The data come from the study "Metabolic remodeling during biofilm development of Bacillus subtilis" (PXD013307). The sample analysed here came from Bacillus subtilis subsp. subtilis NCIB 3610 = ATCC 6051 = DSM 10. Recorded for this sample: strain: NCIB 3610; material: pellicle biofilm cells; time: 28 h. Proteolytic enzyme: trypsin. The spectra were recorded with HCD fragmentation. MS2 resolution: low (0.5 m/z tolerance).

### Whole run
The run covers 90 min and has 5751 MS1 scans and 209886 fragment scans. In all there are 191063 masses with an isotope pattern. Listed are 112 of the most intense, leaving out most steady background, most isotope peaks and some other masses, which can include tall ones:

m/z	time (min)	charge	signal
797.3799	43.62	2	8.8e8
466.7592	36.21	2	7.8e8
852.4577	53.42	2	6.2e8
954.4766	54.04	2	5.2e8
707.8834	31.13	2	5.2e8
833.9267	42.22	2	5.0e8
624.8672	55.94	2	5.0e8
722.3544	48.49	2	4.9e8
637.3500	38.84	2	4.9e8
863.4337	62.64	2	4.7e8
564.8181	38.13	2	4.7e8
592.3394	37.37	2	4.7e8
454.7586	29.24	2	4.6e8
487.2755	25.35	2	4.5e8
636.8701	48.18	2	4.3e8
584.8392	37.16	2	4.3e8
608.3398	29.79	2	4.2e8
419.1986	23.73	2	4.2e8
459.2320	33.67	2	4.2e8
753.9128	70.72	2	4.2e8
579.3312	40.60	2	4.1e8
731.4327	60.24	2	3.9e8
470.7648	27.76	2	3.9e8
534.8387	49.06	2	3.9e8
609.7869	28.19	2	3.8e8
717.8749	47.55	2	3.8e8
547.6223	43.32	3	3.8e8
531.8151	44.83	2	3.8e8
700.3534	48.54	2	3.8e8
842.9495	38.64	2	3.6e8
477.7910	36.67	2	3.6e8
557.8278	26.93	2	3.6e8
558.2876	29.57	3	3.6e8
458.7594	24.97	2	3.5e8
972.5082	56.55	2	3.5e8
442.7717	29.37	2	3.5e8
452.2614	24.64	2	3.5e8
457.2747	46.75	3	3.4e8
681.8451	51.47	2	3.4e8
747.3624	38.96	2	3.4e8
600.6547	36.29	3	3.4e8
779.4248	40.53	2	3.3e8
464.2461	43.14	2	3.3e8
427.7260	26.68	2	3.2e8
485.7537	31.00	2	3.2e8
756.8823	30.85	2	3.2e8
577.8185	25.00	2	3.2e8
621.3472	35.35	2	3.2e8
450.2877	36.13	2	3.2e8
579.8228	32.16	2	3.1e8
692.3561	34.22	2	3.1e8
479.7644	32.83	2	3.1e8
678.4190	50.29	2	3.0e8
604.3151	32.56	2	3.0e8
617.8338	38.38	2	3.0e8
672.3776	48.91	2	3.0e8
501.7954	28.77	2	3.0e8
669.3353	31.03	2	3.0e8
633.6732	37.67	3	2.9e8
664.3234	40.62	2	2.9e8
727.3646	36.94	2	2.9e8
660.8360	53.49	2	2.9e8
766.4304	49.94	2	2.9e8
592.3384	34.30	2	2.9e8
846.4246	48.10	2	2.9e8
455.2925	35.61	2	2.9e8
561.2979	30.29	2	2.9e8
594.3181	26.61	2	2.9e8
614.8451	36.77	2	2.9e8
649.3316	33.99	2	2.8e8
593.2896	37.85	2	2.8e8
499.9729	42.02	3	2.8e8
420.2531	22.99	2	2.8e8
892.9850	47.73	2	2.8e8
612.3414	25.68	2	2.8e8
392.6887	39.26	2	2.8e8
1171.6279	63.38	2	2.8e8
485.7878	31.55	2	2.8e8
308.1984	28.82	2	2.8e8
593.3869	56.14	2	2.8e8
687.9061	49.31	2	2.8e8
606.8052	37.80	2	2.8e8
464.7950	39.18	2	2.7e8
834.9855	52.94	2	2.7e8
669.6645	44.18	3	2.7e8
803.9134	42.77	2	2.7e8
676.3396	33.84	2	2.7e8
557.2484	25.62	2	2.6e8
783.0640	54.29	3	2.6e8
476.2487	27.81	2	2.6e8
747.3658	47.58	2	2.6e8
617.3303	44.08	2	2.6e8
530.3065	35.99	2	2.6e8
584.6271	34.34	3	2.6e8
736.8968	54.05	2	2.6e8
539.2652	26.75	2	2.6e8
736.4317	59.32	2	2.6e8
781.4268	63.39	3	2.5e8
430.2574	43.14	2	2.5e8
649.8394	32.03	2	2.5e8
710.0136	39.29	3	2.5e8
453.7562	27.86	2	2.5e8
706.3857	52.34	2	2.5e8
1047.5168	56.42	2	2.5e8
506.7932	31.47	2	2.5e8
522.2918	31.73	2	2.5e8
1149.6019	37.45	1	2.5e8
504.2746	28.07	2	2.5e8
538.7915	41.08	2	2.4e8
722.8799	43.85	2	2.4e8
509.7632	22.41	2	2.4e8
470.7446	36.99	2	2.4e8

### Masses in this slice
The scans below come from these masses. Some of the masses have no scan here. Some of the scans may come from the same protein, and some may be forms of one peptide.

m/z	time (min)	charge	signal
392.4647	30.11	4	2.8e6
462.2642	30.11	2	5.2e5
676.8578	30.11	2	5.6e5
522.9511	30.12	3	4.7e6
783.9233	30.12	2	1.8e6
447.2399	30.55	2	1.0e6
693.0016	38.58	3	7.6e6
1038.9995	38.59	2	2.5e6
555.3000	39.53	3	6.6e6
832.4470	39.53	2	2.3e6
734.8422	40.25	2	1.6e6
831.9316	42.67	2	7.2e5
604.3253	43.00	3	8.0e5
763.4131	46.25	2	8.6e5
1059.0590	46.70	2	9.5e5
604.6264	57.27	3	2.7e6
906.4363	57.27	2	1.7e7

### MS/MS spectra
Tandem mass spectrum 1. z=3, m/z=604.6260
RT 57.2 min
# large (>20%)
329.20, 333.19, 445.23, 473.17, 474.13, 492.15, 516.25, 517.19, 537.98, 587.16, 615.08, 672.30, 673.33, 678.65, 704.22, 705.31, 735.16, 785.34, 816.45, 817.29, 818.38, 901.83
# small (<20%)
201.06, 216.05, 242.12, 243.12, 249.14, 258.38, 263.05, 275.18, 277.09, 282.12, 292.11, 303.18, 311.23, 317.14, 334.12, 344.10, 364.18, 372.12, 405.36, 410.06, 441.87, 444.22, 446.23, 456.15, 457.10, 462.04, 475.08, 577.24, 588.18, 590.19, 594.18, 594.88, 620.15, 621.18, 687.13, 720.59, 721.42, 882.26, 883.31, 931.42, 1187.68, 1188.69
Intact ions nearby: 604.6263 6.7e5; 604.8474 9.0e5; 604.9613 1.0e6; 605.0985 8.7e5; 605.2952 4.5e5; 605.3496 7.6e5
Matches: {"TNQEFFDILNQEWK": "99%"}
From: Transcription termination factor Rho (rho, Q03222)
Peak identities: 216.05 [b2] | 333.19 [y2] | 344.10 [b3] | 441.87 [b7^2] | 444.22 [y3-18] | 456.15 [b4-17] | 462.04 [y3] | 473.17 [b4] | 590.19 [y4] | 620.15 [b5] | 687.13 [y5-17] | 704.22 [y5] | 705.31 [y5 iso1] | 735.16 [y11^2] | 817.29 [y6] | 818.38 [y6 iso1] | 882.26 [b7]

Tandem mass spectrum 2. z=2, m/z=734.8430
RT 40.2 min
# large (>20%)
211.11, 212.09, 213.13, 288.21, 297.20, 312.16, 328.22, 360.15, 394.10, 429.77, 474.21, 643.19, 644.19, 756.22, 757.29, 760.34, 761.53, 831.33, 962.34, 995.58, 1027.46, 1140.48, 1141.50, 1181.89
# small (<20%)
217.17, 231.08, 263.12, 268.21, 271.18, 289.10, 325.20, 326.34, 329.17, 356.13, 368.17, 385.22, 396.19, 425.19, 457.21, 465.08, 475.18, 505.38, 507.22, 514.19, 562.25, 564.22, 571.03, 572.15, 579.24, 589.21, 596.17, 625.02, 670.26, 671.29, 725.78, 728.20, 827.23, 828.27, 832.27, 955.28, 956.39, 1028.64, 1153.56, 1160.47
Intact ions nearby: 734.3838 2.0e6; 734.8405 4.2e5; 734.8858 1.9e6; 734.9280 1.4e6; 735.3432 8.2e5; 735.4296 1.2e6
Matches: {"IMDMM[Oxidation]APVGFGQR": "50%", "IMDM[Oxidation]MAPVGFGQR": "30%", "IM[Oxidation]DMMAPVGFGQR": "10%"}
Localization is not certain.
From: Transcription termination factor Rho (rho, Q03222)
Peak identities, assuming the first: 217.17 [a2] | 360.15 [y3 or b3] | 507.22 [y4] | 564.22 [y5] | 725.78 [precursor-18^2] | 760.34 [y7] | 761.53 [y7 iso1] | 831.33 [y8] | 832.27 [y8 iso1] | 962.34 [b9]

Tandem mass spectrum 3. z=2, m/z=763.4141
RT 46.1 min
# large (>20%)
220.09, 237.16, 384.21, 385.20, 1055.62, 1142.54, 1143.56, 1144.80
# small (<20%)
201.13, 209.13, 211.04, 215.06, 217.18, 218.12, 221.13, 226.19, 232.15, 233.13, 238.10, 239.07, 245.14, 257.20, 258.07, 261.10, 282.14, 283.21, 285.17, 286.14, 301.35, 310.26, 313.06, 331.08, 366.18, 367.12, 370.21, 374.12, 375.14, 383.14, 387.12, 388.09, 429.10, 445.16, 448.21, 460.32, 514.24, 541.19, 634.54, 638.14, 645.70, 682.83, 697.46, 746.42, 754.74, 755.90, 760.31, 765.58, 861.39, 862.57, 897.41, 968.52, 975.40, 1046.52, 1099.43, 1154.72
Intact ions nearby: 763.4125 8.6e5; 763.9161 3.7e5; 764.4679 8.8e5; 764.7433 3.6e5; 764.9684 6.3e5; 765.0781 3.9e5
Matches: {"VHFPALTPLYPDR": "90%"}
From: Transcription termination factor Rho (rho, Q03222)
Peak identities: 209.13 [a2] | 220.09 [b2-17] | 237.16 [b2] | 366.18 [b3-18] | 370.21 [y3-17] | 384.21 [b3] | 385.20 [b3 iso1] | 387.12 [y3] | 760.31 [y6] | 861.39 [y7] | 1142.54 [y10]

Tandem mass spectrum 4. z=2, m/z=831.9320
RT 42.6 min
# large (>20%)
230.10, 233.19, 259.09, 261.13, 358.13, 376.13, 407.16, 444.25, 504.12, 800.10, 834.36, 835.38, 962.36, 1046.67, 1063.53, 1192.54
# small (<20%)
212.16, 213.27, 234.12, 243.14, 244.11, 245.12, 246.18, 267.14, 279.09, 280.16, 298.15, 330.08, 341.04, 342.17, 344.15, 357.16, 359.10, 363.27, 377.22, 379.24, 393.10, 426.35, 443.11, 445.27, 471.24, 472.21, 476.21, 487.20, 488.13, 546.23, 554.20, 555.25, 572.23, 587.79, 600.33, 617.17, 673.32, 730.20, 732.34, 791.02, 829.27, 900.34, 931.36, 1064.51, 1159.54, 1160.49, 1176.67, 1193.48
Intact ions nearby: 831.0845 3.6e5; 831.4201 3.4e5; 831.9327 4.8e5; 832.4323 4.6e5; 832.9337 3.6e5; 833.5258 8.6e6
Matches: {"[Gln->pyro-Glu]-QM[Oxidation]VLETKPNFLSTR": "99%"}
From: Transcription termination factor Rho (rho, Q03222)
Peak identities: 259.09 [b2] | 330.08 [a3] | 341.04 [b3-17] | 358.13 [b3] | 359.10 [b3 iso1] | 363.27 [y3] | 443.11 [a4] | 471.24 [b4] | 476.21 [y4] | 572.23 [a5] | 600.33 [b5] | 673.32 [a6] | 829.27 [b7] | 834.36 [y7] | 835.38 [y7 iso1] | 962.36 [y8] | 1063.53 [y9] | 1064.51 [y9 iso1] | 1159.54 [a10] | 1192.54 [y10] | 1193.48 [y10 iso1]

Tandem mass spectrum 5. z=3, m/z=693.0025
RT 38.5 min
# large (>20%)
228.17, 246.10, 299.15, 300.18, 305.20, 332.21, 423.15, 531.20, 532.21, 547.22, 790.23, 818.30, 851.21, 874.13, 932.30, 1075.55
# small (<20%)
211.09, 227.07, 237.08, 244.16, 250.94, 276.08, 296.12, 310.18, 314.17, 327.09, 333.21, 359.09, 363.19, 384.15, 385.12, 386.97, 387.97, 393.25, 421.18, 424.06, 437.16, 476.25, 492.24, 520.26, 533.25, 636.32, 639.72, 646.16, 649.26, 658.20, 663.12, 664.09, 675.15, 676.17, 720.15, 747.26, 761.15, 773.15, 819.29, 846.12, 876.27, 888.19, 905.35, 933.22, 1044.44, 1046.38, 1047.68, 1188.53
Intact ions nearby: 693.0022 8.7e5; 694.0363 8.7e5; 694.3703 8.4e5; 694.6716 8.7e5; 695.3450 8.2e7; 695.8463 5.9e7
Matches: {"YYGLLHVEAVNGDDPESAK": "99%"}
From: Transcription termination factor Rho (rho, Q03222)
Peak identities: 299.15 [a2] | 305.20 [y3] | 327.09 [b2] | 384.15 [b3] | 531.20 [y5] | 532.21 [y5 iso1] | 646.16 [y6] | 747.26 [b6] | 761.15 [y7] | 818.30 [y8] | 819.29 [y8 iso1] | 932.30 [y9] | 933.22 [y9 iso1] | 1046.38 [b9]

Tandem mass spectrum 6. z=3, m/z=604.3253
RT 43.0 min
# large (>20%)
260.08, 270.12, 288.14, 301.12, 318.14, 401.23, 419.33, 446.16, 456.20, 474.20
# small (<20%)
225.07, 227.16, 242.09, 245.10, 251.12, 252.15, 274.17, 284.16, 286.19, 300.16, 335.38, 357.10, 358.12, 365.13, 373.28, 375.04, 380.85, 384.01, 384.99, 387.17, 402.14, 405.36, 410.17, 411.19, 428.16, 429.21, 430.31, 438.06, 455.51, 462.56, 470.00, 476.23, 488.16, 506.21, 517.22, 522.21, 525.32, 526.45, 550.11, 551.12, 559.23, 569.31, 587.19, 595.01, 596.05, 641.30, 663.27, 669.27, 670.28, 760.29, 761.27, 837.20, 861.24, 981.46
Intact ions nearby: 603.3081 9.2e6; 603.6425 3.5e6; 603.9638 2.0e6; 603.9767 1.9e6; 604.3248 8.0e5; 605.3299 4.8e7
Against scan 3, the neutral mass is about 285.14 Da heavier. The peaks in common include scan 3's y3 and y6. Moved by the same mass: scan 3's b2 to 522.21 (b4 here), b3 to 669.27 (b5 here).
Matches: {"ERVHFPALTPLYPDR": "99%"}
From: Transcription termination factor Rho (rho, Q03222)
Peak identities: 286.19 [b2] | 380.85 [y6^2] | 387.17 [y3] | 410.17 [b7-18^2] | 419.33 [b7^2] | 522.21 [b4] | 550.11 [y4] | 551.12 [y4 iso1] | 663.27 [y5] | 669.27 [b5] | 670.28 [b5 iso1] | 760.29 [y6]

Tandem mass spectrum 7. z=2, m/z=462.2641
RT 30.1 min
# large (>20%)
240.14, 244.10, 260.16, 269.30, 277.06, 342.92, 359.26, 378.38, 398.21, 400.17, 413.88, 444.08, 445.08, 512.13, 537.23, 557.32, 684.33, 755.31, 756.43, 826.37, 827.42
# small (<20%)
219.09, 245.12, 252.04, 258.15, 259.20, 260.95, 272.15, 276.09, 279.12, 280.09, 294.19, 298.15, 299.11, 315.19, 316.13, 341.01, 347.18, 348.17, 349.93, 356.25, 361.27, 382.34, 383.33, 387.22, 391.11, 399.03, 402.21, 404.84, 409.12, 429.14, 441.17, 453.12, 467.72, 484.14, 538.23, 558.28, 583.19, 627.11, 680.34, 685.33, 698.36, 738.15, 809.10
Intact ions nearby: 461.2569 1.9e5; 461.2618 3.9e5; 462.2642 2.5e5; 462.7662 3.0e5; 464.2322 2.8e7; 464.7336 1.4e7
Matches: {"PAAFHRPK": "99%"}
From: Transcription termination factor Rho (rho, Q03222)
Peak identities: 240.14 [b3] | 244.10 [y2] | 378.38 [y6^2] | 387.22 [b4] | 400.17 [y3] | 413.88 [y7^2] | 453.12 [precursor-18^2] | 537.23 [y4] | 538.23 [y4 iso1] | 680.34 [b6] | 684.33 [y5] | 685.33 [y5 iso1] | 755.31 [y6] | 756.43 [y6 iso1] | 826.37 [y7] | 827.42 [y7 iso1]

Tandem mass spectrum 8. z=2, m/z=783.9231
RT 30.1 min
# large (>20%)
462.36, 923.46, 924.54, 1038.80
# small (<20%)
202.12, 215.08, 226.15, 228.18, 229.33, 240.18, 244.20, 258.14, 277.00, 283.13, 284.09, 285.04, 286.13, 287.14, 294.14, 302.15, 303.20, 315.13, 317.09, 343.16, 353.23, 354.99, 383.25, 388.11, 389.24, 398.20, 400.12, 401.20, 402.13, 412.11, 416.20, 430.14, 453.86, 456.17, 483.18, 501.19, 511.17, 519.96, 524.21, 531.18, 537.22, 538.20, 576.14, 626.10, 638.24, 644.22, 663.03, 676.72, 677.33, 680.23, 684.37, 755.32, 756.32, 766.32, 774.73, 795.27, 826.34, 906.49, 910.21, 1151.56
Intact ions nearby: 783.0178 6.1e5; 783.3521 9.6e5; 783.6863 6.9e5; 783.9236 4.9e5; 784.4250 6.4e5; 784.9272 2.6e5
Relative to scan 7, this peptide measures about 643.32 Da heavier. The two peak together, so the shorter may have broken off the longer in the ion source. Shared peaks include that scan's y2, y3, y4, y5, y6 and y7.
Matches: {"TLSGGIDPAAFHRPK": "99%"}
From: Transcription termination factor Rho (rho, Q03222)
Peak identities: 215.08 [b2] | 226.15 [y2-18] | 244.20 [y2] | 284.09 [b3-18] | 302.15 [b3] | 383.25 [y3-17] | 388.11 [a5] | 398.20 [b5-18] | 400.12 [y3] | 401.20 [y3 iso1] | 416.20 [b5] | 462.36 [y8^2] | 501.19 [a6] | 511.17 [b6-18] | 537.22 [y4] | 538.20 [y4 iso1] | 644.22 [b7] | 684.37 [y5] | 755.32 [y6] | 756.32 [y6 iso1] | 826.34 [y7] | 906.49 [y8-17] | 923.46 [y8] | 924.54 [y8 iso1] | 1151.56 [y10]

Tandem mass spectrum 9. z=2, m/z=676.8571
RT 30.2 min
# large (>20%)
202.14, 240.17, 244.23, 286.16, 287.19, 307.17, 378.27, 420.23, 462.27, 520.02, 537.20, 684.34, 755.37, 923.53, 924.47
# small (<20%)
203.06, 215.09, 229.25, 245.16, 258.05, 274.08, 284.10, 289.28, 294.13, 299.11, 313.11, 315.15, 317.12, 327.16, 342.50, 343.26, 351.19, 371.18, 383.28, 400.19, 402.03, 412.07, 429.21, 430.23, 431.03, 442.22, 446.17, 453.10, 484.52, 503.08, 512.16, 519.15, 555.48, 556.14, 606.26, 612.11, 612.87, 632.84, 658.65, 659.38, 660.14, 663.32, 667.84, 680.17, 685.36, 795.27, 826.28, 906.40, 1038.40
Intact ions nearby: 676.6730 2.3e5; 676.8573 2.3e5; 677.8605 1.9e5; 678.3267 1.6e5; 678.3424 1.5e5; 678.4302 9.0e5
Relative to scan 8, the neutral mass is about 214.13 Da lighter. Shared peaks include scan 8's y2, y3, y4, y5, y6, y7, y8 and y8^2. Shifted by that mass: that scan's b5 to 202.14 (b3 here), b7 to 430.23 (b5 here).
Matches: {"SGGIDPAAFHRPK": "99%"}
From: Transcription termination factor Rho (rho, Q03222)
Peak identities: 202.14 [b3] | 244.23 [y2] | 287.19 [a4] | 315.15 [b4] | 378.27 [y6^2] | 383.28 [y3-17] | 400.19 [y3] | 412.07 [b5-18] | 430.23 [b5] | 462.27 [y8^2] | 537.20 [y4] | 555.48 [b11^2] | 667.84 [precursor-18^2] | 684.34 [y5] | 685.36 [y5 iso1] | 755.37 [y6] | 826.28 [y7] | 906.40 [y8-17] | 923.53 [y8] | 924.47 [y8 iso1] | 1038.40 [y9]

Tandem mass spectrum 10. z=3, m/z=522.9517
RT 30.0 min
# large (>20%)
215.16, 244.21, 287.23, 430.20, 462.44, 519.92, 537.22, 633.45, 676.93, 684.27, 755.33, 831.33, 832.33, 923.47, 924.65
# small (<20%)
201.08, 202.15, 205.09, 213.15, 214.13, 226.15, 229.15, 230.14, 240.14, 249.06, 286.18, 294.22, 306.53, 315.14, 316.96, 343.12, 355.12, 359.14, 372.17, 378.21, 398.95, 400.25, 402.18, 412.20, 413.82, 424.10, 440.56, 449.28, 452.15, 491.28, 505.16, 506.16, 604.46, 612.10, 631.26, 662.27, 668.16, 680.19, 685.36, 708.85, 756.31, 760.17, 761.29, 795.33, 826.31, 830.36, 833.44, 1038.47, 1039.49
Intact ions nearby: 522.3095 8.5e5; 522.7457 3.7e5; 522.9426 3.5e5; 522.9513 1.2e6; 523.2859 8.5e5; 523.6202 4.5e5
The same neutral mass as scan 8, at another charge and at about the same time. Shared peaks include that scan's y2, y3, y4, y5, y6, y7, y8 and y8^2.
Matches: {"TLSGGIDPAAFHRPK": "99%"}
From: Transcription termination factor Rho (rho, Q03222)
Peak identities: 215.16 [b2] | 226.15 [y2-18] | 244.21 [y2] | 359.14 [b4] | 378.21 [y6^2] | 400.25 [y3] | 413.82 [y7^2] | 462.44 [y8^2] | 519.92 [y9^2] | 537.22 [y4] | 633.45 [y12^2] | 662.27 [b13^2] | 676.93 [y13^2] | 684.27 [y5] | 685.36 [y5 iso1] | 755.33 [y6] | 756.31 [y6 iso1] | 826.31 [y7] | 923.47 [y8] | 924.65 [y8 iso1] | 1038.47 [y9] | 1039.49 [y9 iso1]

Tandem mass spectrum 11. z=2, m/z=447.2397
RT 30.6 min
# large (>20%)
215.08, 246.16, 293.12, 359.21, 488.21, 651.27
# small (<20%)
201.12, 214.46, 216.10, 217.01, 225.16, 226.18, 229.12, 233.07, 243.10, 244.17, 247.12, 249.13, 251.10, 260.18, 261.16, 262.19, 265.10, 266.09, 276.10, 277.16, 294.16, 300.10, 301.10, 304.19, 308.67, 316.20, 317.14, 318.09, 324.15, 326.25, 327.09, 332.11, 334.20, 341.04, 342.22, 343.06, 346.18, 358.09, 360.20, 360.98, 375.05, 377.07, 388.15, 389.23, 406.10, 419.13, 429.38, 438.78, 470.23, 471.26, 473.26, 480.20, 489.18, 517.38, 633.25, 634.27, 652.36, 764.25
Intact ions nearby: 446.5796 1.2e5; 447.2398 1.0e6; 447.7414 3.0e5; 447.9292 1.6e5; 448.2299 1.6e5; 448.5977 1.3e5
Matches: {"ELYELAR": "99%"}
From: Transcription termination factor Rho (rho, Q03222)
Peak identities: 215.08 [a2] | 225.16 [b2-18] | 229.12 [y2-17] | 243.10 [b2] | 246.16 [y2] | 326.25 [y5^2] | 359.21 [y3] | 360.20 [y3 iso1] | 388.15 [b3-18] | 389.23 [b3-18 iso1] | 406.10 [b3] | 470.23 [y4-18] | 488.21 [y4] | 489.18 [y4 iso1] | 633.25 [y5-18] | 651.27 [y5] | 652.36 [y5 iso1]

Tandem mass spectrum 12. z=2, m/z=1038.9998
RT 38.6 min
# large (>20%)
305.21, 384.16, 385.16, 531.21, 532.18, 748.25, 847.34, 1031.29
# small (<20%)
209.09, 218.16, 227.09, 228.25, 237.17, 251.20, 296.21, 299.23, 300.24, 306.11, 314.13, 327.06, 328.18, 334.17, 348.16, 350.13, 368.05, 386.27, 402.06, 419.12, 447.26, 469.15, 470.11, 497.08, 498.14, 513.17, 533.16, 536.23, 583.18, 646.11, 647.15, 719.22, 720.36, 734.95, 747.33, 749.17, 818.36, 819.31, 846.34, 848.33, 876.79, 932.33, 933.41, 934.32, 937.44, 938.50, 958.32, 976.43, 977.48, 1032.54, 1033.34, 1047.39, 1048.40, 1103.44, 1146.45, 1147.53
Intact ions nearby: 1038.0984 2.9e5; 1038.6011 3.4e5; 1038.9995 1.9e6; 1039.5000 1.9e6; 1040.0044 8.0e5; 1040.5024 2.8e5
The same neutral mass as scan 5, in a different charge state and at about the same time. Shared peaks include that scan's b2, b3, b6, y3, y5, y6 and y9.
Matches: {"YYGLLHVEAVNGDDPESAK": "99%"}
From: Transcription termination factor Rho (rho, Q03222)
Peak identities: 218.16 [y2] | 299.23 [a2] | 305.21 [y3] | 327.06 [b2] | 384.16 [b3] | 469.15 [a4] | 497.08 [b4] | 513.17 [y5-18] | 531.21 [y5] | 646.11 [y6] | 647.15 [y6 iso1] | 719.22 [a6] | 747.33 [b6] | 818.36 [y8 or a7] | 846.34 [b7] | 847.34 [y16^2] | 932.33 [y9] | 1031.29 [y10]

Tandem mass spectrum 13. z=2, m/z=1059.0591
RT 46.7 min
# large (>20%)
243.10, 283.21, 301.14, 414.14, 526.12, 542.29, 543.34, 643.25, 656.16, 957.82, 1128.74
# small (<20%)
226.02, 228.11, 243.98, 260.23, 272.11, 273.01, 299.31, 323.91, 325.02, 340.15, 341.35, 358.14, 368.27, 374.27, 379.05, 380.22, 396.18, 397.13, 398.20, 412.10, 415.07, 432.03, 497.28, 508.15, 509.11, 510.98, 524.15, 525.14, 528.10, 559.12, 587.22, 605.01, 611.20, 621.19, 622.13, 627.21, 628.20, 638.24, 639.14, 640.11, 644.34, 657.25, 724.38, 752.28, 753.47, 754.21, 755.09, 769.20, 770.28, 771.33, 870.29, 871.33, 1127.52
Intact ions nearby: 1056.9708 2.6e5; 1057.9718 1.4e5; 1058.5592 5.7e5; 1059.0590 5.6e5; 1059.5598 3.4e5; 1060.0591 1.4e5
Matches: {"NQDGQLIGYGLSVQTPANLK isolated at M+1": "90%"}
From: Uncharacterized N-acetyltransferase YitH (yitH, O06743)
Peak identities: 226.02 [b2-17] | 243.10 [b2] | 260.23 [y2] | 340.15 [b3-18] | 358.14 [b3] | 374.27 [y3] | 524.15 [y5-18] | 525.14 [b5-18] | 526.12 [b5-17] | 542.29 [y5] | 628.20 [a6] | 638.24 [b6-18] | 639.14 [b6-17] | 640.11 [b6-17 iso1] | 643.25 [y6] | 656.16 [b6] | 657.25 [b6 iso1] | 752.28 [b7-17] | 769.20 [b7] | 771.33 [y7] | 870.29 [y8] | 1127.52 [y11]

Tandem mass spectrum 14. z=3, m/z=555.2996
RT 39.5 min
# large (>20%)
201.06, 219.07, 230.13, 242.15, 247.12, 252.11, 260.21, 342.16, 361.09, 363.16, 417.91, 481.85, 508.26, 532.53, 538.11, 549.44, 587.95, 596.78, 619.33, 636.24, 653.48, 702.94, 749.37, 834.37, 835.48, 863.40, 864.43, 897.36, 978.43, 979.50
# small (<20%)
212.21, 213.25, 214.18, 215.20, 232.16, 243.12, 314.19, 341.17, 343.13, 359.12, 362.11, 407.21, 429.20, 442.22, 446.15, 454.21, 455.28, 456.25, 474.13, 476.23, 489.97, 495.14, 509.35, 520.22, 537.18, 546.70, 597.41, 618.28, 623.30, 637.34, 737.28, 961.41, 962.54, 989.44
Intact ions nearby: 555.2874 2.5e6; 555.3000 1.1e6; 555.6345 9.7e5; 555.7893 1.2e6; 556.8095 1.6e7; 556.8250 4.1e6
Compared with scan 4, the neutral mass is about 1.03 Da heavier. Recurring here: scan 4's y3, y4 and y7.
Matches: {"QMVLETKPNFLSTR": "99%"}
From: Transcription termination factor Rho (rho, Q03222)
Peak identities: 232.16 [a2] | 242.15 [b2-18] | 260.21 [b2] | 341.17 [b3-18] | 342.16 [b3-17] | 359.12 [b3] | 363.16 [y3] | 417.91 [y7^2] | 454.21 [b4-18] | 476.23 [y4] | 481.85 [y8^2] | 532.53 [y9^2] | 549.44 [precursor-18^3] | 596.78 [y10^2] | 623.30 [y5] | 653.48 [y11^2] | 702.94 [y12^2] | 737.28 [y6] | 834.37 [y7] | 835.48 [y7 iso1]

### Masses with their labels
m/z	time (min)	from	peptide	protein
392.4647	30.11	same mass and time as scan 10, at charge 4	TLSGGIDPAAFHRPK	rho
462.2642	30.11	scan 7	PAAFHRPK	rho
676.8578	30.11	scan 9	SGGIDPAAFHRPK	rho
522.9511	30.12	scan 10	TLSGGIDPAAFHRPK	rho
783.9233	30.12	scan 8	TLSGGIDPAAFHRPK	rho
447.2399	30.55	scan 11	ELYELAR	rho
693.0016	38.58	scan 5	YYGLLHVEAVNGDDPESAK	rho
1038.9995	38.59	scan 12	YYGLLHVEAVNGDDPESAK	rho
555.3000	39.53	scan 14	QMVLETKPNFLSTR	rho
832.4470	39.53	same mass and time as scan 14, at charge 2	QMVLETKPNFLSTR	rho
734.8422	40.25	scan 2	IMDMM[Oxidation]APVGFGQR (site uncertain)	rho
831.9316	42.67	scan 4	[Gln->pyro-Glu]-QM[Oxidation]VLETKPNFLSTR	rho
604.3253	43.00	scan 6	ERVHFPALTPLYPDR	rho
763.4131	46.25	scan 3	VHFPALTPLYPDR	rho
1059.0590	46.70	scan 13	NQDGQLIGYGLSVQTPANLK isolated at M+1	yitH
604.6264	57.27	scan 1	TNQEFFDILNQEWK	rho
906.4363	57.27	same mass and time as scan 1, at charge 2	TNQEFFDILNQEWK	rho

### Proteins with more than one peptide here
- Scans 1, 2, 3, 4, 5, 6, 7, 8, 9, 10, 11, 12 and 14: 10 peptides of Transcription termination factor Rho (rho, Q03222). These scans cover residues 16-22, 112-172, 283-297 and 405-418 of its 427 residues.